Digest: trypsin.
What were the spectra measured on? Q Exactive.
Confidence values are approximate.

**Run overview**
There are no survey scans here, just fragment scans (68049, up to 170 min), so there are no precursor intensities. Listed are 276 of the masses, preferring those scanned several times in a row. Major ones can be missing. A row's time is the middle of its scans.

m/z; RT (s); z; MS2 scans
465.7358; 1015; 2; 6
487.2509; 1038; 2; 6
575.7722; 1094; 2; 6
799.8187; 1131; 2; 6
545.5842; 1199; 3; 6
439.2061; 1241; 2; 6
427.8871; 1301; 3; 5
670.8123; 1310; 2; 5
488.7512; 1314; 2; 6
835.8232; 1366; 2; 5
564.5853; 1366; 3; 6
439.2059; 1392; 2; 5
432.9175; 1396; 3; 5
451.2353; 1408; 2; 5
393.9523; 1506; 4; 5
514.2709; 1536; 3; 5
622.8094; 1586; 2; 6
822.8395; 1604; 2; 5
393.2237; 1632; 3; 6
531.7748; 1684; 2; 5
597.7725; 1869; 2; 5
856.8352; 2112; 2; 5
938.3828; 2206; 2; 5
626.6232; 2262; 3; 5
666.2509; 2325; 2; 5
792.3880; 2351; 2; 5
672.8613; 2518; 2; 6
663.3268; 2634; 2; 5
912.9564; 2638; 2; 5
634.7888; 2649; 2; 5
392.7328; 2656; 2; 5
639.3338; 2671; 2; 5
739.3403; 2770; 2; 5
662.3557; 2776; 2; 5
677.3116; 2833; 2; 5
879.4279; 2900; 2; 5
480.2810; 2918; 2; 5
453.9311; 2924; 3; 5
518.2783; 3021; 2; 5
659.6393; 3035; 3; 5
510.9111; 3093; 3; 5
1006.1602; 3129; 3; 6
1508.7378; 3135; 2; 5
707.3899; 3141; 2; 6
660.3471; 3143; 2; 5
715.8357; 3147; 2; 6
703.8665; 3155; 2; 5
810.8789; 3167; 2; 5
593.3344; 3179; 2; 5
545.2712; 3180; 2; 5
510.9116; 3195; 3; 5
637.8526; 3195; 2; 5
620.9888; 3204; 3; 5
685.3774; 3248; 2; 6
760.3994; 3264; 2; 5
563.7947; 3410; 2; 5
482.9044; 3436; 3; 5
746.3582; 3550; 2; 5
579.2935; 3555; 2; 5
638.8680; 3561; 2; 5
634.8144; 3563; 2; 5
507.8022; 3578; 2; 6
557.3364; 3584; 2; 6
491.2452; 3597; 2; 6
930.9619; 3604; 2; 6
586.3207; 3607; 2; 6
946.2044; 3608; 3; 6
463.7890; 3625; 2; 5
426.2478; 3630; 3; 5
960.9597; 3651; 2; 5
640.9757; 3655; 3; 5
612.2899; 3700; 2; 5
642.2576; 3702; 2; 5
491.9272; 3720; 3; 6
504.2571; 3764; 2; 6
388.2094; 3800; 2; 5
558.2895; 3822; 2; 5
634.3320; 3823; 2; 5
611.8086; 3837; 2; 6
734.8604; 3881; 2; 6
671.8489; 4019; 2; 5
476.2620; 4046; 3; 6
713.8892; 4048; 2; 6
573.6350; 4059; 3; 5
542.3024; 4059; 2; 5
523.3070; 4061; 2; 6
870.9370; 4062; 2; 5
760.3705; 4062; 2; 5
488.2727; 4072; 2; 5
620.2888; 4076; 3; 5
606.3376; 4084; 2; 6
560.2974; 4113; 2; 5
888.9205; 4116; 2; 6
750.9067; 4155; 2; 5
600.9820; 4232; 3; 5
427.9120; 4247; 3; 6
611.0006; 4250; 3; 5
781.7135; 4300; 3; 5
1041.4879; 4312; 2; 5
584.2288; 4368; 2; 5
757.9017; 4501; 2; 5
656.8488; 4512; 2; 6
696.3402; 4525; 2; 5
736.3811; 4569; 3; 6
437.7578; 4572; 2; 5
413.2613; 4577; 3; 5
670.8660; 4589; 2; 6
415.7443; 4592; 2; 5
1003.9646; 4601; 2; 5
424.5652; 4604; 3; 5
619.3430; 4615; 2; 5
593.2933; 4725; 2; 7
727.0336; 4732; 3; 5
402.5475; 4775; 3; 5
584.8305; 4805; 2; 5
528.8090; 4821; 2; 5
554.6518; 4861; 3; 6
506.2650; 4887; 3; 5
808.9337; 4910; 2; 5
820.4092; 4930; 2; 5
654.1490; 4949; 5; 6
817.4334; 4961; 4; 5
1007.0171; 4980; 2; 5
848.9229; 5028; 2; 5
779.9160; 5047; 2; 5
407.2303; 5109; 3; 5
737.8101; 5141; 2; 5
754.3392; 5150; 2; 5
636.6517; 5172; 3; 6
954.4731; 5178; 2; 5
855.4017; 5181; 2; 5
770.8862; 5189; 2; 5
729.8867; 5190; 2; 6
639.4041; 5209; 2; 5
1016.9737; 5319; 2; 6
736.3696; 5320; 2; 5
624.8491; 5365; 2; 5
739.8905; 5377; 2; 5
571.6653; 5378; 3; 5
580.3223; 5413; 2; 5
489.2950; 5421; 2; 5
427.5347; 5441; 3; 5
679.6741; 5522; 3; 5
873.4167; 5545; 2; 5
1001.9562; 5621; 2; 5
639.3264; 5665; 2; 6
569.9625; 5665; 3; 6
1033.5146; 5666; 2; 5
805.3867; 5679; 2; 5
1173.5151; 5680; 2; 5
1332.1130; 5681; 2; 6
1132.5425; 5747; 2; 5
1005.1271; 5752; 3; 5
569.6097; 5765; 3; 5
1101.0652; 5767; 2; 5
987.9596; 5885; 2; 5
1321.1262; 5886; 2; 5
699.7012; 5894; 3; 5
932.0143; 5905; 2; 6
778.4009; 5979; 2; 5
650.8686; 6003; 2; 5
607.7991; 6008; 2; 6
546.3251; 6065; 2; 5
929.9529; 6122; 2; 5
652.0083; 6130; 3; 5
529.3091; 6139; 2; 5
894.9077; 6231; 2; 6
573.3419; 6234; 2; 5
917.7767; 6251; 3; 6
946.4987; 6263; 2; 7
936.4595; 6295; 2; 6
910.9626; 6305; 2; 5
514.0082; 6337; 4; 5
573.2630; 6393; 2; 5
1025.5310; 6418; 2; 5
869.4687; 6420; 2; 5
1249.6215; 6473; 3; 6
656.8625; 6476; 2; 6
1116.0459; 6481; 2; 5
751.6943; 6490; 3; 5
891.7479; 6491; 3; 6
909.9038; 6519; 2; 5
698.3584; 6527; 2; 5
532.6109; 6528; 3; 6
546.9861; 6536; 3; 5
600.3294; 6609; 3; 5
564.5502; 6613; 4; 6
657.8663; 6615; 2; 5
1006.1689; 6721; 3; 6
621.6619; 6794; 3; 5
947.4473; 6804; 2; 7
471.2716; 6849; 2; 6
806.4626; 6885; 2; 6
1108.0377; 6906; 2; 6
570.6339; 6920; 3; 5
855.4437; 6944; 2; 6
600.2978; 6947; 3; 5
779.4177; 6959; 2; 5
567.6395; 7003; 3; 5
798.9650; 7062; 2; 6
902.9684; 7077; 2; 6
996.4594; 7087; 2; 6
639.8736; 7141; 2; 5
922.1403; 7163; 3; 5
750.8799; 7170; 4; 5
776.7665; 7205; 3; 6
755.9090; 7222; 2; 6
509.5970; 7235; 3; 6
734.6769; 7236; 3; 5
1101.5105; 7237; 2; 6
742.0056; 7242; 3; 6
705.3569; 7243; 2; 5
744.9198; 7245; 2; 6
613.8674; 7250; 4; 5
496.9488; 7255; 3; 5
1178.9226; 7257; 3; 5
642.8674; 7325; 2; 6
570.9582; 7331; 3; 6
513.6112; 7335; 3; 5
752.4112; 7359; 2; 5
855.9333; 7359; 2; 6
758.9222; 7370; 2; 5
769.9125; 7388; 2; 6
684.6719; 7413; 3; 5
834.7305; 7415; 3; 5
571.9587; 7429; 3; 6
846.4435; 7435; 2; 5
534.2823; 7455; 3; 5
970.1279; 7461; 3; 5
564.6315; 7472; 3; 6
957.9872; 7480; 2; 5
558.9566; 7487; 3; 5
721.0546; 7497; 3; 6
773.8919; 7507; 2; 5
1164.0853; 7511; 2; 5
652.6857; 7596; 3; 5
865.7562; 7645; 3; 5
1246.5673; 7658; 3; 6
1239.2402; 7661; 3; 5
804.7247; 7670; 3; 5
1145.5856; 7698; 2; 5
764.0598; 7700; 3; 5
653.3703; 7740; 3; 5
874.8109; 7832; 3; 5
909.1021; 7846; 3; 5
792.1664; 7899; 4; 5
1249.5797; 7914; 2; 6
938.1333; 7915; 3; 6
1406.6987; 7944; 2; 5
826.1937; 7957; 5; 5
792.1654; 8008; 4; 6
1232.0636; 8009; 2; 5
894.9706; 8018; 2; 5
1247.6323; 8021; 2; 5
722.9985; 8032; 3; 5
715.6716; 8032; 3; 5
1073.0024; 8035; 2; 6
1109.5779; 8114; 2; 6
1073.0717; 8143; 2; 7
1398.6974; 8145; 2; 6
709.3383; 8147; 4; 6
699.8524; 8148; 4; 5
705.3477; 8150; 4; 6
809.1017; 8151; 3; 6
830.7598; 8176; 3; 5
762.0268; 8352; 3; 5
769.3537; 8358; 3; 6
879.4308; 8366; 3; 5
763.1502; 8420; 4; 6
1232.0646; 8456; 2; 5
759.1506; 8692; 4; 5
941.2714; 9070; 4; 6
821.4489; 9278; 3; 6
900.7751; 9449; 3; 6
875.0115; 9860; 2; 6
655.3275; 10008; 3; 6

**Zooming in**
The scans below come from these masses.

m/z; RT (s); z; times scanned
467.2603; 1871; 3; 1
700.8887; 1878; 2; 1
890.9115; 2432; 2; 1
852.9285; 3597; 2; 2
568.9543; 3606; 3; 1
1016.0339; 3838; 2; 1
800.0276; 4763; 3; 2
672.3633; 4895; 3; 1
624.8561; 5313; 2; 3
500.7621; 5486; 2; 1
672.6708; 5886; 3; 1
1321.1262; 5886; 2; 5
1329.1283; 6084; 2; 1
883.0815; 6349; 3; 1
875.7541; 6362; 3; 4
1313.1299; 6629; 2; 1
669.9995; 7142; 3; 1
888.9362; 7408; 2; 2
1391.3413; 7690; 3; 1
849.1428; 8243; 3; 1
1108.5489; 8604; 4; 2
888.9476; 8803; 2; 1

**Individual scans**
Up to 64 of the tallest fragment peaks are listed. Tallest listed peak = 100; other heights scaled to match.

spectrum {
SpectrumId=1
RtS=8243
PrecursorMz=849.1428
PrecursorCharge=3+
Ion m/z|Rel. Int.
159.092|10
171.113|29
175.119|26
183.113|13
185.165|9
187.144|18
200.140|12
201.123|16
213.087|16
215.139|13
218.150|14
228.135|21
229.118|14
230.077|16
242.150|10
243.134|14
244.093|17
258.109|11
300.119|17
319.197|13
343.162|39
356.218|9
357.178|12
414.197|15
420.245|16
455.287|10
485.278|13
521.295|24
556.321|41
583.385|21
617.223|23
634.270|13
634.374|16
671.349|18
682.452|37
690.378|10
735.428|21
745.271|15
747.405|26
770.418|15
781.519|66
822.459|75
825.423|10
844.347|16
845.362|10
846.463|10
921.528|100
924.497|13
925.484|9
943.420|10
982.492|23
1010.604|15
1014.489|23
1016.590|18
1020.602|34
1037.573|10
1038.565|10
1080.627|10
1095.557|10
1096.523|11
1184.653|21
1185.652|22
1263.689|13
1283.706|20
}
Possible peptides:
* VKLEIVVPDSMADQVVSTITTTAK | 0.99
Marked peaks: 218.150 [y2], 319.197 [y3], 420.245 [y4], 521.295 [y5], 634.374 [y6], 735.428 [y7], 822.459 [y8], 921.528 [y9], 1020.602 [y10], 1263.689 [y12], 1038.565 [y20++], 583.385 [b5], 682.452 [b6], 781.519 [b7], 1080.627 [b10], 200.140 [y2-H2O], 201.123 [y2-NH3], 690.378 [b13-H2O++], 300.119 [int PDS], 343.162 [int DQV], 356.218 [int LEI], 414.197 [int ADQV], 455.287 [int LEIV], 617.223 [int PDSMAD]

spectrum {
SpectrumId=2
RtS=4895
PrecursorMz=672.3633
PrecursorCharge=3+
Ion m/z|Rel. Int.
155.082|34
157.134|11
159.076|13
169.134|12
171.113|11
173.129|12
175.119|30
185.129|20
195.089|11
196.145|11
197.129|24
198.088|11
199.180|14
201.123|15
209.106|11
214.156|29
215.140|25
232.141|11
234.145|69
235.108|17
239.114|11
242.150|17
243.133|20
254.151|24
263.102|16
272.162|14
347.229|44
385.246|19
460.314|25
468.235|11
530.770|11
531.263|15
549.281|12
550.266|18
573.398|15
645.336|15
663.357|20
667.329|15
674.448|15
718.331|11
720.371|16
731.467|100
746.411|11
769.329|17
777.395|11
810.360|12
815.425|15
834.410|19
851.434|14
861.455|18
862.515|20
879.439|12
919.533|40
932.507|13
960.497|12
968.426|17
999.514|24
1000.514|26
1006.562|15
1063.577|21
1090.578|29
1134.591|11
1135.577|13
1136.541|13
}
Possible peptides:
* QITHSLGGGTGSGMGTLLISK | 0.75
* QLTHSLGGGTGSGMGTLLISK | 0.15
* QLTHSLGGGTGSGMGTLLLSK | 0.10
These differ only by I and L, which have the same mass.
Marked peaks (best match): 234.145 [y2], 347.229 [y3], 460.314 [y4], 573.398 [y5], 674.448 [y6], 731.467 [y7], 862.515 [y8], 919.533 [y9], 1006.562 [y10], 1063.577 [y11], 242.150 [b2], 851.434 [b9], 549.281 [b5-H2O], 550.266 [b5-NH3], 720.371 [b7-NH3], 777.395 [b8-NH3], 834.410 [b9-NH3], 468.235 [b10-NH3++], 1136.541 [b13-NH3], 214.156 [a2], 159.076 [int GT], 171.113 [int LG], 173.129 [int SL-CO], 197.129 [int IT-H2O], 201.123 [int SL], 215.140 [int IT], 239.114 [int TH], 254.151 [int GTL-H2O], 272.162 [int GTL], 385.246 [int GTLL]

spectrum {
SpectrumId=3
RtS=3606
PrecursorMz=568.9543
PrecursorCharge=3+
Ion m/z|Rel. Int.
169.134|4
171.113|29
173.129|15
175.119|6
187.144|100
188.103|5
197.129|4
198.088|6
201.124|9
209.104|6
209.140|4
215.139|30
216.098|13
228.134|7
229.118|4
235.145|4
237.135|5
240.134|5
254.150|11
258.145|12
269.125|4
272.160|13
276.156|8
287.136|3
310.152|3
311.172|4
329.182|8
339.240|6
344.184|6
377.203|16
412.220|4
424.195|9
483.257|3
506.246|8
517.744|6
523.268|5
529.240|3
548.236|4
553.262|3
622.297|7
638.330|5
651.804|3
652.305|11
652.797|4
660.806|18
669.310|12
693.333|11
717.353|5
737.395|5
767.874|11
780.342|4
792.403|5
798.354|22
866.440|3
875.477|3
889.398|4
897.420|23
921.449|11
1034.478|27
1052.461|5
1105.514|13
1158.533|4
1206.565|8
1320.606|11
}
Possible peptides:
* GITINATHVEYETEK | 0.98
Marked peaks: 276.156 [y2], 377.203 [y3], 506.246 [y4], 669.310 [y5], 798.354 [y6], 897.420 [y7], 1034.478 [y8], 517.744 [y8++], 1206.565 [y10], 1320.606 [y11], 660.806 [y11++], 717.353 [y12++], 767.874 [y13++], 171.113 [b2], 272.160 [b3], 258.145 [y2-H2O], 780.342 [y6-H2O], 651.804 [y11-H2O++], 254.150 [b3-H2O], 187.144 [int IT-CO], 197.129 [int IT-H2O], 201.124 [int VE-CO], 209.140 [int HV-CO], 215.139 [int IT], 228.134 [int IN], 229.118 [int VE], 237.135 [int HV], 269.125 [int NAT-H2O], 287.136 [int NAT], 310.152 [int ATH], 311.172 [int TIN-H2O], 329.182 [int TIN], 424.195 [int NATH], 529.240 [int HVEY]

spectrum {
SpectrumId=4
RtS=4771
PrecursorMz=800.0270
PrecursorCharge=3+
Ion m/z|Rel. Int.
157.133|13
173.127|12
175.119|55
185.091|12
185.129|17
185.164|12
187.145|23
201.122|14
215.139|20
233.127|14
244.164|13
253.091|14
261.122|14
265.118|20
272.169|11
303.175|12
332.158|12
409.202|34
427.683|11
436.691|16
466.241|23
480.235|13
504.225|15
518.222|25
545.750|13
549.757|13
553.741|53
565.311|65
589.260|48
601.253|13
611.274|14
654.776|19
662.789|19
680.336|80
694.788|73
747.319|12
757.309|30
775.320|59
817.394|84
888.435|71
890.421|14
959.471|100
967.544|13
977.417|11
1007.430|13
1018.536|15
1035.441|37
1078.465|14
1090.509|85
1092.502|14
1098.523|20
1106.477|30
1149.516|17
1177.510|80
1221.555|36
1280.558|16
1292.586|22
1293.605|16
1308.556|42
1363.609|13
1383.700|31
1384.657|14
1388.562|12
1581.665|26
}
Possible peptides:
* FGAGGAGGAGADGFGAAAGMAGSASDPRS | 0.60
* something unlisted | 0.40
Marked peaks: 1035.441 [y11], 518.222 [y11++], 1106.477 [y12], 553.741 [y12++], 1177.510 [y13], 589.260 [y13++]

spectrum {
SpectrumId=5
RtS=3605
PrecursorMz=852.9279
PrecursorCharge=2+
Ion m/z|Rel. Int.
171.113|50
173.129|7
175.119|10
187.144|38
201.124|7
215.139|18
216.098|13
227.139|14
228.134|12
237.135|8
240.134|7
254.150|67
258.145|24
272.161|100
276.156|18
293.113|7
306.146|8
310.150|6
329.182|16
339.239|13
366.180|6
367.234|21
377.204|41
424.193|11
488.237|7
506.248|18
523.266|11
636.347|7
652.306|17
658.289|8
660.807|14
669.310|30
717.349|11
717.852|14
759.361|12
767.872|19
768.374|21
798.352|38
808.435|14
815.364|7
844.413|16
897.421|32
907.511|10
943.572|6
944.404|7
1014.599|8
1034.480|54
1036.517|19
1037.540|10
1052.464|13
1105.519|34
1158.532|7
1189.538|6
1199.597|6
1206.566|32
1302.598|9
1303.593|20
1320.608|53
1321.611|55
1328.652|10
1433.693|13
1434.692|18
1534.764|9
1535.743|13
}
Same neutral mass as scan 3, at another charge and at about the same time. Recurring here: scan 3's y6, y7, y8, y10, y11, y11++, y12++ and y13++.
Possible peptides:
* GITINATHVEYETEK | 0.95
* GITINTAHVEYETEK | 0.05
The order of two neighbouring residues is in doubt.
Marked peaks (best match): 276.156 [y2], 377.204 [y3], 506.248 [y4], 669.310 [y5], 798.352 [y6], 897.421 [y7], 1034.480 [y8], 1206.566 [y10], 1320.608 [y11], 660.807 [y11++], 1433.693 [y12], 717.349 [y12++], 767.872 [y13++], 171.113 [b2], 272.161 [b3], 808.435 [b8], 1199.597 [b11], 1328.652 [b12], 258.145 [y2-H2O], 488.237 [y4-H2O], 1189.538 [y10-NH3], 1302.598 [y11-H2O], 1303.593 [y11-NH3], 759.361 [y13-NH3++], 254.150 [b3-H2O], 367.234 [b4-H2O], 844.413 [precursor-NH3++], 187.144 [int IT-CO], 215.139 [int IT], 228.134 [int IN], 237.135 [int HV], 293.113 [int EY], 310.150 [int ATH], 329.182 [int TIN], 366.180 [int HVE], 424.193 [int NATH], 717.852 [y12++ iso1], 768.374 [y13++ iso1], 1321.611 [y11 iso1], 1434.692 [y12 iso1]

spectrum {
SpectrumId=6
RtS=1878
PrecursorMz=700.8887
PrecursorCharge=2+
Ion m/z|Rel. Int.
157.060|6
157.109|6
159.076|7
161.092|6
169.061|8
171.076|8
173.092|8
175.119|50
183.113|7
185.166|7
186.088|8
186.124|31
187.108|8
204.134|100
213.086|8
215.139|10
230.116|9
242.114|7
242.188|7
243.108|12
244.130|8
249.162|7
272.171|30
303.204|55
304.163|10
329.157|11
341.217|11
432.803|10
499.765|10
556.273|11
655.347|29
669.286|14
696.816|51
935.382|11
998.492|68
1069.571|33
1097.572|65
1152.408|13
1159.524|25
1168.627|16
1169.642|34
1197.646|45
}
Possible peptides:
* RGDQVVTQGGVVGK with an M+1 precursor | 0.85
* something unlisted | 0.15
Marked peaks: 204.134 [y2], 303.204 [y3], 329.157 [b3], 556.273 [b5], 655.347 [b6], 998.492 [b10], 1097.572 [b11], 186.124 [y2-H2O], 187.108 [y2-NH3], 1168.627 [y12-H2O], 1069.571 [a11], 186.088 [int QG], 230.116 [int TQ], 243.108 [int QGG]

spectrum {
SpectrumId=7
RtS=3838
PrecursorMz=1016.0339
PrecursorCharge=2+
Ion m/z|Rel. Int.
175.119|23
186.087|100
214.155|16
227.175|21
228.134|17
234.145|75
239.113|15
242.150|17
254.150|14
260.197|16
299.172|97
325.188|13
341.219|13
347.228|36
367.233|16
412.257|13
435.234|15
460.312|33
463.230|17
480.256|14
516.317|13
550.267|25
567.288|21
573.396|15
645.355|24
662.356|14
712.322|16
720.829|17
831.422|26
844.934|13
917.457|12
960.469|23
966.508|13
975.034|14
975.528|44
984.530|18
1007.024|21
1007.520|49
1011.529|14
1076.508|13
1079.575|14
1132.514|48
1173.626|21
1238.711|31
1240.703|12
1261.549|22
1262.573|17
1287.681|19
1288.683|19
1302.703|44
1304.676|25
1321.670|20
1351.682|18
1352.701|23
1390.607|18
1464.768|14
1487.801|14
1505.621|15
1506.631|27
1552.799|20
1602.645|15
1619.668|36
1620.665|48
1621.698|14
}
Possible peptides:
* QITHSLGGGTGSGM(ox)GTLLISK | 0.75
* QLTHSLGGGTGSGM(ox)GTLLISK | 0.15
* QLTHSLGGGTGSGM(ox)GTLLLSK | 0.10
These differ only by I and L, which have the same mass.
Marked peaks (best match): 234.145 [y2], 347.228 [y3], 460.312 [y4], 573.396 [y5], 1079.575 [y11], 1351.682 [y15], 1464.768 [y16], 844.934 [y18++], 242.150 [b2], 480.256 [b4], 567.288 [b5], 1287.681 [y15-CH4SO], 1487.801 [y17-CH4SO], 325.188 [b3-H2O], 463.230 [b4-NH3], 550.267 [b5-NH3], 662.356 [b6-H2O], 720.829 [b16-H2O++], 214.155 [a2], 1007.024 [precursor-H2O++], 1007.520 [precursor-NH3++], 228.134 [int LGG], 1288.683 [y15-CH4SO iso1]

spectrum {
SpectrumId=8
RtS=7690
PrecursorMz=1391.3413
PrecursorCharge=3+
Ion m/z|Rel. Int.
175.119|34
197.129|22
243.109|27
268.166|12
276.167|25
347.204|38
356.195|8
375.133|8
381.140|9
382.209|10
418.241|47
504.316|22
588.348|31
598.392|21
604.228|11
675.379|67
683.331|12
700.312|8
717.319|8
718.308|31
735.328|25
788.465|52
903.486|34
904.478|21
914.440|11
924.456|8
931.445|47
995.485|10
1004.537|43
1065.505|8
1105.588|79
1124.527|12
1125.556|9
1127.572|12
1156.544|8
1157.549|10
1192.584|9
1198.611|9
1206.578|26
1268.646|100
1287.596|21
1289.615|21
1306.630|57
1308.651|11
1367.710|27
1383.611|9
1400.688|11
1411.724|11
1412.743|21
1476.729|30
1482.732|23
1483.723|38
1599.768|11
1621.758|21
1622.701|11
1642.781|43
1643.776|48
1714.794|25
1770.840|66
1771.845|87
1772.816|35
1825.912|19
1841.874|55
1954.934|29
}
Possible peptides: no peptide assigned

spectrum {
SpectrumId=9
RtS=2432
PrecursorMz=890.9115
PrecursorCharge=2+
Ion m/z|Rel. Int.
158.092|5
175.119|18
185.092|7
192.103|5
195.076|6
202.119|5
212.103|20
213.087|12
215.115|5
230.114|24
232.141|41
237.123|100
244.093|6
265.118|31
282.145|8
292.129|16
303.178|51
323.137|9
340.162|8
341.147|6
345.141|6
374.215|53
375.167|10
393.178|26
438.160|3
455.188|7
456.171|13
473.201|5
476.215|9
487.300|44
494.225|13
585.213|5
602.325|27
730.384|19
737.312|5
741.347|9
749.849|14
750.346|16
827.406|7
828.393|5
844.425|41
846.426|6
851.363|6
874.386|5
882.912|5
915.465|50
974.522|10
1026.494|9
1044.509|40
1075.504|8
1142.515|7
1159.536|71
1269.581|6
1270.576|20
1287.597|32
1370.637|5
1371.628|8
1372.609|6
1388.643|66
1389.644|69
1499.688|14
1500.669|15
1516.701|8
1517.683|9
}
Possible peptides:
* TYQTQDEANQDLAAGR | 0.99
Marked peaks: 175.119 [y1], 232.141 [y2], 303.178 [y3], 374.215 [y4], 487.300 [y5], 602.325 [y6], 730.384 [y7], 844.425 [y8], 915.465 [y9], 1044.509 [y10], 1159.536 [y11], 1287.597 [y12], 1388.643 [y13], 1516.701 [y14], 265.118 [b2], 393.178 [b3], 494.225 [b4], 737.312 [b6], 158.092 [y1-NH3], 215.115 [y2-NH3], 827.406 [y8-NH3], 1026.494 [y10-H2O], 1142.515 [y11-NH3], 1269.581 [y12-H2O], 1270.576 [y12-NH3], 1370.637 [y13-H2O], 1371.628 [y13-NH3], 749.849 [y14-H2O++], 750.346 [y14-NH3++], 375.167 [b3-H2O], 476.215 [b4-H2O], 237.123 [a2], 202.119 [int QT-CO], 212.103 [int QT-H2O], 230.114 [int QT], 244.093 [int QD], 292.129 [int YQ], 345.141 [int TQD], 473.201 [int QTQD], 1389.644 [y13 iso1]

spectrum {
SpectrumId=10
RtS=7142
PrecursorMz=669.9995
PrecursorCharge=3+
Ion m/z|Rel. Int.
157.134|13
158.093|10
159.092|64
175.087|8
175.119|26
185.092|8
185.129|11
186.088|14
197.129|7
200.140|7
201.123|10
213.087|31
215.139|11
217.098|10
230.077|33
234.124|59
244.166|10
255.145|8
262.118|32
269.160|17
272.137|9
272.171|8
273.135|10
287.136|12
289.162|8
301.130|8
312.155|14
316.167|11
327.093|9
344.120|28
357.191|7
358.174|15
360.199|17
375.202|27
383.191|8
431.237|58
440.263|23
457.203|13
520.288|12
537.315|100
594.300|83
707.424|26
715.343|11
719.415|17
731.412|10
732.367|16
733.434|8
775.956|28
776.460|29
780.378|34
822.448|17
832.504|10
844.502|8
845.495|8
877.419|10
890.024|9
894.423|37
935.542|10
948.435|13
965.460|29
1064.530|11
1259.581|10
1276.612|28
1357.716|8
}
Possible peptides:
* NFLTANAPDVANWYAANR | 0.99
Marked peaks: 175.119 [y1], 289.162 [y2], 360.199 [y3], 431.237 [y4], 594.300 [y5], 780.378 [y6], 894.423 [y7], 965.460 [y8], 1064.530 [y9], 1276.612 [y11], 262.118 [b2], 375.202 [b3], 732.367 [b7], 158.093 [y1-NH3], 272.137 [y2-NH3], 948.435 [y8-NH3], 1259.581 [y11-NH3], 357.191 [b3-H2O], 358.174 [b3-NH3], 715.343 [b7-NH3], 234.124 [a2], 185.092 [int PD-CO], 186.088 [int AN], 197.129 [int LT-H2O], 213.087 [int PD], 215.139 [int LT], 273.135 [int NW-CO], 287.136 [int TAN], 301.130 [int NW], 312.155 [int PDV], 383.191 [int APDV], 159.092 [imm. W]

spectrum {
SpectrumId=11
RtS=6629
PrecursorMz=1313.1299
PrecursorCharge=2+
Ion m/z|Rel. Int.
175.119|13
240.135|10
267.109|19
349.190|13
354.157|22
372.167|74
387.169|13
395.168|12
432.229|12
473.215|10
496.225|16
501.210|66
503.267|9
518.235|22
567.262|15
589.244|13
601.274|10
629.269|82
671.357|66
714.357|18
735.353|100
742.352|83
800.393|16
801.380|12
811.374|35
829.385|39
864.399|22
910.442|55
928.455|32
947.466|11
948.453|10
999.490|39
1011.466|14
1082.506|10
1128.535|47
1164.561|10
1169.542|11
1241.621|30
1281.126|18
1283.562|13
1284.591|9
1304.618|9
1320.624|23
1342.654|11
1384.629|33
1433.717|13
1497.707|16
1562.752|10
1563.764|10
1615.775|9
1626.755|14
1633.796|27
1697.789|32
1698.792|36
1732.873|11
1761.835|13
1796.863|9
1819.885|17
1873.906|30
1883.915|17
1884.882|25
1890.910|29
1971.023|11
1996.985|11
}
Possible peptides:
* AYHEQLSVAEITNSAFEPASMMAK | 0.99
Marked peaks: 349.190 [y3], 567.262 [y5], 735.353 [y7], 864.399 [y8], 1011.466 [y9], 1082.506 [y10], 1169.542 [y11], 1283.562 [y12], 1384.629 [y13], 1497.707 [y14], 1626.755 [y15], 1697.789 [y16], 1796.863 [y17], 1883.915 [y18], 1996.985 [y19], 372.167 [b3], 501.210 [b4], 629.269 [b5], 742.352 [b6], 829.385 [b7], 928.455 [b8], 999.490 [b9], 1128.535 [b10], 1241.621 [b11], 1342.654 [b12], 1761.835 [b16], 1890.910 [b17], 354.157 [b3-H2O], 811.374 [b7-H2O], 910.442 [b8-H2O], 473.215 [a4], 601.274 [a5], 714.357 [a6], 1304.618 [precursor-NH3++], 267.109 [int HE], 387.169 [int PASM], 395.168 [int HEQ], 1698.792 [y16 iso1]

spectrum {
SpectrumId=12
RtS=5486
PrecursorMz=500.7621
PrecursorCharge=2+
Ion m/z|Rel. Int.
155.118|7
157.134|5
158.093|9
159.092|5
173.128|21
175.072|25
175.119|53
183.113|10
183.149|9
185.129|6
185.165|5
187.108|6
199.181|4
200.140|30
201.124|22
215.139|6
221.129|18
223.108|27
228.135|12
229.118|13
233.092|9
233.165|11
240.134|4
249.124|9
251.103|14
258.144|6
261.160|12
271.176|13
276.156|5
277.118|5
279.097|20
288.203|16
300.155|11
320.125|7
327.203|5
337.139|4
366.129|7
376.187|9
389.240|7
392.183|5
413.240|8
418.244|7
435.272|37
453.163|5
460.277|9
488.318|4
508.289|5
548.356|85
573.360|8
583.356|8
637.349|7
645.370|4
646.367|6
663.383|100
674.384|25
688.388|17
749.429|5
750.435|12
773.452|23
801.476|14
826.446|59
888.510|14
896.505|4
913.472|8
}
Possible peptides:
* SSYDLFLR | 0.99
Marked peaks: 175.119 [y1], 288.203 [y2], 435.272 [y3], 548.356 [y4], 663.383 [y5], 826.446 [y6], 913.472 [y7], 175.072 [b2], 453.163 [b4], 158.093 [y1-NH3], 271.176 [y2-NH3], 418.244 [y3-NH3], 645.370 [y5-H2O], 320.125 [b3-H2O], 201.124 [int DL-CO], 223.108 [int SY-CO], 229.118 [int DL], 233.092 [int SY-H2O], 233.165 [int LF-CO], 251.103 [int SY], 261.160 [int LF], 279.097 [int YD], 366.129 [int SYD], 376.187 [int DLF], 392.183 [int YDL]

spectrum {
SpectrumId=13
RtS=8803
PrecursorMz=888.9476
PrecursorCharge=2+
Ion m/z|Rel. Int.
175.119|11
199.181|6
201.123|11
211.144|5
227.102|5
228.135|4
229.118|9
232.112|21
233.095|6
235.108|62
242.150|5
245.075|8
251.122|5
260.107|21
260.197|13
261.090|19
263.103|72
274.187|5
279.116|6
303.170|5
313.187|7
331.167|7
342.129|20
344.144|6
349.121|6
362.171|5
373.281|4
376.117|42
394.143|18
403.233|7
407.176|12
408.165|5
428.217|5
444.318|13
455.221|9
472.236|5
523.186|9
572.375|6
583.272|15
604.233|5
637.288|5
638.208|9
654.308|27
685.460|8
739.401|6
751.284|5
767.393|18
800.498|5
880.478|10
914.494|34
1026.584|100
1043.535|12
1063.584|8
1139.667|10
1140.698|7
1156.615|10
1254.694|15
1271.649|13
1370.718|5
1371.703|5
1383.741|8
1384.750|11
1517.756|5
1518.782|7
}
Possible peptides:
* C(cam)VM(ox)VDLEPTVIDDVR | 0.85
* something unlisted | 0.15
Marked peaks: 175.119 [y1], 274.187 [y2], 914.494 [y8], 1043.535 [y9], 1156.615 [y10], 1271.649 [y11], 1370.718 [y12], 1517.756 [y13], 260.107 [b2], 232.112 [a2]

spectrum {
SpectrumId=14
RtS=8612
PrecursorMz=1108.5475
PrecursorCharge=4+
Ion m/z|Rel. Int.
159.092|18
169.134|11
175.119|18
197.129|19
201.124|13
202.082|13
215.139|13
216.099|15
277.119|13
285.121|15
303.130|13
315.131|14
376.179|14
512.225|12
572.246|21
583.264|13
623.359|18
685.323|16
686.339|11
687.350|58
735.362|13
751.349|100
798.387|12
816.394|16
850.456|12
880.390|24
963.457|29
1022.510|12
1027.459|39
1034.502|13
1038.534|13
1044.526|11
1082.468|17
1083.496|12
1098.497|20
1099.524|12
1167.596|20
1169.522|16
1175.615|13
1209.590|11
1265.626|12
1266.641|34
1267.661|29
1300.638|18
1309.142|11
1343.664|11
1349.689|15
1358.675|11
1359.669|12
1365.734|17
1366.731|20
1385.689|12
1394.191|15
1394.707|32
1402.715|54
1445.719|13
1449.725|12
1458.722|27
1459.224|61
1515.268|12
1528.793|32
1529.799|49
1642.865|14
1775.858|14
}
Possible peptides:
* IHFMLSSYAPIISAEKAYHEQLSVAEITNSAFEPASMM(ox)AK with an M+2 precursor | 0.45
* IHFMLSSYAPIISAEKAYHEQLSVAEITN(deam)SAFEPASMM(ox)AK with an M+1 precursor | 0.25
* IHFMLSSYAPIISAEKAYHEQLSVAEITNSAFEPASM(ox)MAK with an M+2 precursor | 0.20
Marked peaks (best match): 583.264 [y5], 751.349 [y7], 376.179 [y7++], 880.390 [y8], 1027.459 [y9], 1098.497 [y10], 816.394 [b7], 1265.626 [b22++], 1309.142 [b23++], 1358.675 [b24++], 1394.191 [b25++], 1458.722 [b26++], 1515.268 [b27++], 201.124 [y2-NH3], 687.350 [y7-CH4SO], 963.457 [y9-CH4SO], 798.387 [b7-H2O], 1300.638 [b23-NH3++], 1349.689 [b24-H2O++], 1385.689 [b25-NH3++], 1449.725 [b26-H2O++], 303.130 [int TNS], 1459.224 [b26++ iso1]

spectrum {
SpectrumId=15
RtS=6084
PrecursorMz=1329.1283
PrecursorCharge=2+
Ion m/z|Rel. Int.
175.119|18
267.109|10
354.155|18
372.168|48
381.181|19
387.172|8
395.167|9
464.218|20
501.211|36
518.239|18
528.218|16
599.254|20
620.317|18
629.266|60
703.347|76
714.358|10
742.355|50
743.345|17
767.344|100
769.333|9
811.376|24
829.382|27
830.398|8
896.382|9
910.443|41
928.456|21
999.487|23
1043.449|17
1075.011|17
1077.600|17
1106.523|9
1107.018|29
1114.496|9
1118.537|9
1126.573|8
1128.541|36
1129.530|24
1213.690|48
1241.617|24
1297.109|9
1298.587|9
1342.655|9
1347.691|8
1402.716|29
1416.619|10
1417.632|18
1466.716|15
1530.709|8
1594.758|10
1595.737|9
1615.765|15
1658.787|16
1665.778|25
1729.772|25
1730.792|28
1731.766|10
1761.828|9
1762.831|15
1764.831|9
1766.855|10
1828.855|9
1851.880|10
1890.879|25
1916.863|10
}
Against scan 11, the neutral mass is about 32.00 Da heavier. Recurring here: that scan's b7, b8, b9, b10, b11, b12, b16 and b17. Shifted by that mass: scan 11's y5 to 599.254, y7 to 767.344, y8 to 896.382, y9 to 1043.449, y10 to 1114.496.
Possible peptides:
* AYHEQLSVAEITNSAFEPASM(ox)M(ox)AK | 0.99
Marked peaks: 599.254 [y5], 767.344 [y7], 896.382 [y8], 1043.449 [y9], 1114.496 [y10], 1416.619 [y13], 1729.772 [y16], 1828.855 [y17], 372.168 [b3], 501.211 [b4], 629.266 [b5], 742.355 [b6], 829.382 [b7], 928.456 [b8], 999.487 [b9], 1128.541 [b10], 1241.617 [b11], 1342.655 [b12], 1761.828 [b16], 1890.879 [b17], 703.347 [y7-CH4SO], 1665.778 [y16-CH4SO], 1851.880 [y18-CH4SO], 354.155 [b3-H2O], 811.376 [b7-H2O], 910.443 [b8-H2O], 714.358 [a6], 1297.109 [precursor-CH4SO++], 267.109 [int HE], 395.167 [int HEQ], 1762.831 [b16 iso1]

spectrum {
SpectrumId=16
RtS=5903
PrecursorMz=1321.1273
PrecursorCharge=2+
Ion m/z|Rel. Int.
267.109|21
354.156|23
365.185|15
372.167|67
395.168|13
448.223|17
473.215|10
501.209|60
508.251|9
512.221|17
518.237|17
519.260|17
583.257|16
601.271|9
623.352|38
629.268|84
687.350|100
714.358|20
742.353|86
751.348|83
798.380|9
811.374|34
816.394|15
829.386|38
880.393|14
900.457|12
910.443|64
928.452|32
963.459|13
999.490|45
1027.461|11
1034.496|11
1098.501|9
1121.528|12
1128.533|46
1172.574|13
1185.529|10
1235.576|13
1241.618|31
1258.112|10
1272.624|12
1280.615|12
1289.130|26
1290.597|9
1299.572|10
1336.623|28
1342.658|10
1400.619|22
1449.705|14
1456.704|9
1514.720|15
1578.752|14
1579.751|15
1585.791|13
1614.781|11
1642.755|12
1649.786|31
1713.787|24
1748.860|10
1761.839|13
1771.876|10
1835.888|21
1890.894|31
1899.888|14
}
Relative to scan 15, the neutral mass is about 16.00 Da lighter. Shared peaks include scan 15's b7, b8, b9, b10, b11, b12, b16 and b17. Shifted by that mass: that scan's y5 to 583.257, y7 to 751.348, y8 to 880.393, y9 to 1027.461, y10 to 1098.501.
Possible peptides:
* AYHEQLSVAEITNSAFEPASMM(ox)AK | 0.95
Marked peaks: 365.185 [y3], 583.257 [y5], 751.348 [y7], 880.393 [y8], 1027.461 [y9], 1098.501 [y10], 1185.529 [y11], 1299.572 [y12], 1400.619 [y13], 1642.755 [y15], 1713.787 [y16], 1899.888 [y18], 372.167 [b3], 501.209 [b4], 629.268 [b5], 742.353 [b6], 829.386 [b7], 928.452 [b8], 999.490 [b9], 1128.533 [b10], 1241.618 [b11], 1342.658 [b12], 1456.704 [b13], 1614.781 [b15], 1761.839 [b16], 1890.894 [b17], 519.260 [y5-CH4SO], 687.350 [y7-CH4SO], 816.394 [y8-CH4SO], 963.459 [y9-CH4SO], 1034.496 [y10-CH4SO], 1121.528 [y11-CH4SO], 1235.576 [y12-CH4SO], 1336.623 [y13-CH4SO], 1449.705 [y14-CH4SO], 1578.752 [y15-CH4SO], 1649.786 [y16-CH4SO], 1748.860 [y17-CH4SO], 1835.888 [y18-CH4SO], 354.156 [b3-H2O], 811.374 [b7-H2O], 910.443 [b8-H2O], 473.215 [a4], 601.271 [a5], 714.358 [a6], 900.457 [a8], 267.109 [int HE], 395.168 [int HEQ], 508.251 [int HEQL], 1579.751 [y15-CH4SO iso1]

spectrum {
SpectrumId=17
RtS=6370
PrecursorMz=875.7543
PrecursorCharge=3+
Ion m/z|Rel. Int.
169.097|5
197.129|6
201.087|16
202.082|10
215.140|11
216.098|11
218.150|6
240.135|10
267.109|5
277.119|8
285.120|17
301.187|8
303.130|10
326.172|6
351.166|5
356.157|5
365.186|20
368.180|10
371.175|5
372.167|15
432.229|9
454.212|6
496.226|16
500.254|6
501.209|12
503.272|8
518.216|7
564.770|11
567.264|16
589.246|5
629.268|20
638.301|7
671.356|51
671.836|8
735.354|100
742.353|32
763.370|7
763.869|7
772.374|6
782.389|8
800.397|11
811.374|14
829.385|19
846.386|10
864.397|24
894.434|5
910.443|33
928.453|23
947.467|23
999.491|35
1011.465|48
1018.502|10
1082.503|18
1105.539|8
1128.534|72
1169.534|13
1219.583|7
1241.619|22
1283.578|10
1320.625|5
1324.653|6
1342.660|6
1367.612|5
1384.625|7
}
The same neutral mass as scan 11, in a different charge state, but 4 min earlier. Shared peaks include that scan's y5, y7, y8, y9, y10, y11, y12 and y13.
Possible peptides:
* AYHEQLSVAEITNSAFEPASMMAK | 0.99
Marked peaks: 218.150 [y2], 567.264 [y5], 638.301 [y6], 735.354 [y7], 368.180 [y7++], 864.397 [y8], 1011.465 [y9], 1082.503 [y10], 1169.534 [y11], 1283.578 [y12], 1384.625 [y13], 372.167 [b3], 501.209 [b4], 629.268 [b5], 742.353 [b6], 829.385 [b7], 928.453 [b8], 999.491 [b9], 500.254 [b9++], 1128.534 [b10], 564.770 [b10++], 1241.619 [b11], 1342.660 [b12], 671.836 [b12++], 772.374 [b14++], 846.386 [y8-H2O], 811.374 [b7-H2O], 910.443 [b8-H2O], 1324.653 [b12-H2O], 763.370 [b14-H2O++], 169.097 [int PA], 197.129 [int IT-H2O], 201.087 [int AE], 202.082 [int NS], 215.140 [int IT], 216.098 [int TN], 267.109 [int HE], 277.119 [int FE], 285.120 [int TNS-H2O], 303.130 [int TNS], 589.246 [int PASMMA], 763.869 [b14-H2O++ iso1]

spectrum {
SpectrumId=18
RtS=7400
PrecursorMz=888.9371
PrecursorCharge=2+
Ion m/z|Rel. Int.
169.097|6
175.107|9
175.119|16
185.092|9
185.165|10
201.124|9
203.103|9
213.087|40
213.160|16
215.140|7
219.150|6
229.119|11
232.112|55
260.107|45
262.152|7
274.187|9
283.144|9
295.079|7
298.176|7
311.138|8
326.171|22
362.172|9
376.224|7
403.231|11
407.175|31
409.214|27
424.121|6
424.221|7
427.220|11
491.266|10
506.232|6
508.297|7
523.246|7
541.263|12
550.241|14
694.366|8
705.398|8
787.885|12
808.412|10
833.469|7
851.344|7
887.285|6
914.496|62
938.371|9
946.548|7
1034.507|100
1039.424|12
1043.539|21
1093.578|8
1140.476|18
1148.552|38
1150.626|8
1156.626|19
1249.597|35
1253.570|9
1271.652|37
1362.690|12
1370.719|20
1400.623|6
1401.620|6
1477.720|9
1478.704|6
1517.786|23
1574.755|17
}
Same precursor as scan 13, but 23 min earlier. Shared peaks include scan 13's b2, y1, y2, y8, y9, y10, y11 and y12.
Possible peptides:
* C(cam)VM(ox)VDLEPTVIDDVR | 0.95
Marked peaks: 175.119 [y1], 274.187 [y2], 914.496 [y8], 1043.539 [y9], 1156.626 [y10], 1271.652 [y11], 1370.719 [y12], 260.107 [b2], 232.112 [a2], 298.176 [int PTV], 427.220 [int EPTV]

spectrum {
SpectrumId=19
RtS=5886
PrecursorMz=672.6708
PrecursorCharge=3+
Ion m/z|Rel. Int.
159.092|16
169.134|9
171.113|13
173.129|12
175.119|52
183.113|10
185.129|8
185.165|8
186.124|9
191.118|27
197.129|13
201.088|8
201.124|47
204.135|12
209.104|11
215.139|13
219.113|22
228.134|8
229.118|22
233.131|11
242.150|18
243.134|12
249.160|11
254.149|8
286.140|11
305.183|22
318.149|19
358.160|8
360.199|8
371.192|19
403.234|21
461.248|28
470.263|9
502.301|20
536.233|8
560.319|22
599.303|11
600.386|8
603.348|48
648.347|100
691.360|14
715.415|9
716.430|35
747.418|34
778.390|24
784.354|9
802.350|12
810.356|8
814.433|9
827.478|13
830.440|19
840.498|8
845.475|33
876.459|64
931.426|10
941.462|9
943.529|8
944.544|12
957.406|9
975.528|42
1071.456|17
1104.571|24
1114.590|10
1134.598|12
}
Possible peptides:
* FGEM(ox)HPDLNIELTVIDR with an M+1 precursor | 0.70
* FGEM(ox)HPDLN(deam)IELTVIDR | 0.20
The 1 Da shift has two readings: isotope or deamidation.
Marked peaks (best match): 175.119 [y1], 403.234 [y3], 502.301 [y4], 603.348 [y5], 716.430 [y6], 845.475 [y7]

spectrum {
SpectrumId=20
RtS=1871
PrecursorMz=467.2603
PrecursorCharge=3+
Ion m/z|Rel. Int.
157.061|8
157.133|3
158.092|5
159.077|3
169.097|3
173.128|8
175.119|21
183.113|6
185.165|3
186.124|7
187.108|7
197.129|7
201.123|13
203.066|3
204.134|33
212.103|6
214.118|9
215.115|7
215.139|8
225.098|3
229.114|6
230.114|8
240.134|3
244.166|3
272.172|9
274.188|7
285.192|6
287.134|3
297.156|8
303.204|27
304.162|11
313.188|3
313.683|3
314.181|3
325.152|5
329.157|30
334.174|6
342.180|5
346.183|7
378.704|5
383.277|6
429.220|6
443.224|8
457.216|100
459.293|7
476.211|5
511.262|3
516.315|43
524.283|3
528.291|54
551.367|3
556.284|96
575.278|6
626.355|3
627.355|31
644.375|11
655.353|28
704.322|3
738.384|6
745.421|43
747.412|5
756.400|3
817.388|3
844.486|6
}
Possible peptides:
* RGDQVVTQGGVVGK | 0.99
Marked peaks: 204.134 [y2], 303.204 [y3], 459.293 [y5], 516.315 [y6], 644.375 [y7], 745.421 [y8], 844.486 [y9], 329.157 [b3], 457.216 [b4], 229.114 [b4++], 556.284 [b5], 655.353 [b6], 756.400 [b7], 378.704 [b7++], 186.124 [y2-H2O], 187.108 [y2-NH3], 285.192 [y3-H2O], 314.181 [y7-NH3++], 738.384 [b7-H2O], 429.220 [a4], 528.291 [a5], 627.355 [a6], 173.128 [int VT-CO], 183.113 [int VT-H2O], 201.123 [int VT], 212.103 [int TQ-H2O], 214.118 [int GGV], 230.114 [int TQ], 287.134 [int TQG], 313.188 [int GGVV], 342.180 [int QGGV]

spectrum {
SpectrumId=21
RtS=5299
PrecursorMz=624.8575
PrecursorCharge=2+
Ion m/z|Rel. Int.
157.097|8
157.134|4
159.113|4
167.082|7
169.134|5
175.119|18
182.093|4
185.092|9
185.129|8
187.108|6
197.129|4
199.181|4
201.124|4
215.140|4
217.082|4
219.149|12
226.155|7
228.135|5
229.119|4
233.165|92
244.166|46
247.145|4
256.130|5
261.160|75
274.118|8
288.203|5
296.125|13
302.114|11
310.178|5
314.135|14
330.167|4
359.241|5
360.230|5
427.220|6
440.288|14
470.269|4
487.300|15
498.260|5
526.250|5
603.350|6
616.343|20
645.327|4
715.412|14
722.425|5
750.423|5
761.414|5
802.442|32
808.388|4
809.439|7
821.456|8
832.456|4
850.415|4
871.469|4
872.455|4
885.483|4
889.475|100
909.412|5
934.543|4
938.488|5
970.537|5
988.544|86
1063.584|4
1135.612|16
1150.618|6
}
Possible peptides:
* IFVSSVEQAIR | 0.99
Marked peaks: 175.119 [y1], 288.203 [y2], 359.241 [y3], 487.300 [y4], 616.343 [y5], 715.412 [y6], 802.442 [y7], 889.475 [y8], 988.544 [y9], 1135.612 [y10], 261.160 [b2], 360.230 [b3], 470.269 [y4-NH3], 871.469 [y8-H2O], 970.537 [y9-H2O], 872.455 [b8-H2O], 233.165 [a2], 157.134 [int AI-CO], 159.113 [int VS-CO], 185.129 [int AI], 187.108 [int VS], 201.124 [int VE-CO], 219.149 [int FV-CO], 229.119 [int VE], 247.145 [int FV]

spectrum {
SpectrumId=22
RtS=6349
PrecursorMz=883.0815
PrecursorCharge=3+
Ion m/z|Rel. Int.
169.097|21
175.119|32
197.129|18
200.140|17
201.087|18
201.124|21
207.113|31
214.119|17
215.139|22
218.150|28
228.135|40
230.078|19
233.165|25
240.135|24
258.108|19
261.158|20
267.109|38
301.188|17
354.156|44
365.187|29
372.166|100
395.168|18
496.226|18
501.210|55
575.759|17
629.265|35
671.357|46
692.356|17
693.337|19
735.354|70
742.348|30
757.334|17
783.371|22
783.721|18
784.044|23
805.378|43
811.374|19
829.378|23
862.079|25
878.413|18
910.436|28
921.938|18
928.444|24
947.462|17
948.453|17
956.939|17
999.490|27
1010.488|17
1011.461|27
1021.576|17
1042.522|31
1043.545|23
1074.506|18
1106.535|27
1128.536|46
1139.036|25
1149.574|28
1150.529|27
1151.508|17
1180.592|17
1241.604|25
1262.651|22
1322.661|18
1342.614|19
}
Relative to scan 11, this peptide measures about 21.98 Da heavier. The peaks in common include that scan's b4, b5, b6, b7, b8, b9, y7 and y9. Moved by the same mass: that scan's b10 to 1150.529.
Possible peptides:
* AYHEQLSVAEITNSAFEPASMMAK with a sodium ion in place of a proton (+21.982 Da); the site is not settled | 0.90
Marked peaks: 218.150 [y2], 735.354 [y7], 1011.461 [y9], 372.166 [b3], 501.210 [b4], 629.265 [b5], 742.348 [b6], 829.378 [b7], 928.444 [b8], 999.490 [b9], 1150.529 [b10], 575.759 [b10++], 783.371 [b14++], 956.939 [b17++], 200.140 [y2-H2O], 201.124 [y2-NH3], 1151.508 [y11-H2O], 354.156 [b3-H2O], 811.374 [b7-H2O], 910.436 [b8-H2O], 207.113 [a2], 395.168 [int HEQ]

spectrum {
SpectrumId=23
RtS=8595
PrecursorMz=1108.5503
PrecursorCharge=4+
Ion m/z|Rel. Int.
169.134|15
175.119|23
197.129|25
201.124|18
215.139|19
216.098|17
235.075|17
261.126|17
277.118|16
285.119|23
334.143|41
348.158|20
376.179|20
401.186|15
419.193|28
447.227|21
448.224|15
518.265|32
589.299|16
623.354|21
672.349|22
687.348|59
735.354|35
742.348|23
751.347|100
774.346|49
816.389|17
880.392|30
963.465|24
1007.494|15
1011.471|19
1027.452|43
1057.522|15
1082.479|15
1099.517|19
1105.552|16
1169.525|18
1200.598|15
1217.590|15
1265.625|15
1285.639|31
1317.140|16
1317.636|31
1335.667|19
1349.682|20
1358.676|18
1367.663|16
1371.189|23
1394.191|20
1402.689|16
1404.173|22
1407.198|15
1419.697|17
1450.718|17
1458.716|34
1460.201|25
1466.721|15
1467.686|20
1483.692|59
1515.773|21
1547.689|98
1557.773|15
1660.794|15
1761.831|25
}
Possible peptides:
* IHFMLSSYAPIISAEKAYHEQLSVAEITNSAFEPASMM(ox)AK with an M+2 precursor | 0.30
* IHFMLSSYAPIISAEKAYHEQLSVAEITNSAFEPASM(ox)MAK with an M+2 precursor | 0.20
* IHFMLSSYAPIISAEKAYHEQLSVAEITN(deam)SAFEPASMM(ox)AK with an M+1 precursor | 0.10
* something unlisted | 0.40
Marked peaks (best match): 751.347 [y7], 376.179 [y7++], 880.392 [y8], 1027.452 [y9], 816.389 [b7], 687.348 [b12++], 1660.794 [b15], 1265.625 [b22++], 1358.676 [b24++], 1394.191 [b25++], 1458.716 [b26++], 201.124 [y2-NH3], 348.158 [y3-NH3], 1200.598 [b21-NH3++], 1349.682 [b24-H2O++], 419.193 [int MLSS]

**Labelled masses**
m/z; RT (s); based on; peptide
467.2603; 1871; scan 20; RGDQVVTQGGVVGK
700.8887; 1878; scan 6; RGDQVVTQGGVVGK with an M+1 precursor
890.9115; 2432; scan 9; TYQTQDEANQDLAAGR
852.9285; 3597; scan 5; GITINATHVEYETEK
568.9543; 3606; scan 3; GITINATHVEYETEK
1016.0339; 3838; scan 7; QITHSLGGGTGSGM(ox)GTLLISK (I or L uncertain)
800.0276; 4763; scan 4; FGAGGAGGAGADGFGAAAGMAGSASDPRS (uncertain)
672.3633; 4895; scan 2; QITHSLGGGTGSGMGTLLISK (I or L uncertain)
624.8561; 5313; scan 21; IFVSSVEQAIR
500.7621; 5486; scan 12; SSYDLFLR
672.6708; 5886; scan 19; FGEM(ox)HPDLNIELTVIDR with an M+1 precursor (uncertain)
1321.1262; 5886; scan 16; AYHEQLSVAEITNSAFEPASMM(ox)AK
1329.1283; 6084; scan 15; AYHEQLSVAEITNSAFEPASM(ox)M(ox)AK
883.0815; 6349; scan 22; AYHEQLSVAEITNSAFEPASMMAK plus a sodium ion in place of a proton (+21.982 Da), site not determined
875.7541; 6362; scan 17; AYHEQLSVAEITNSAFEPASMMAK
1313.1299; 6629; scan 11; AYHEQLSVAEITNSAFEPASMMAK
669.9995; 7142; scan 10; NFLTANAPDVANWYAANR
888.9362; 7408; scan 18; C(cam)VM(ox)VDLEPTVIDDVR
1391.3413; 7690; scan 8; not assigned
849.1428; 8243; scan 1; VKLEIVVPDSMADQVVSTITTTAK
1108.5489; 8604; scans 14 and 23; IHFMLSSYAPIISAEKAYHEQLSVAEITNSAFEPASMM(ox)AK with an M+2 precursor (modification uncertain)
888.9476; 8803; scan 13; C(cam)VM(ox)VDLEPTVIDDVR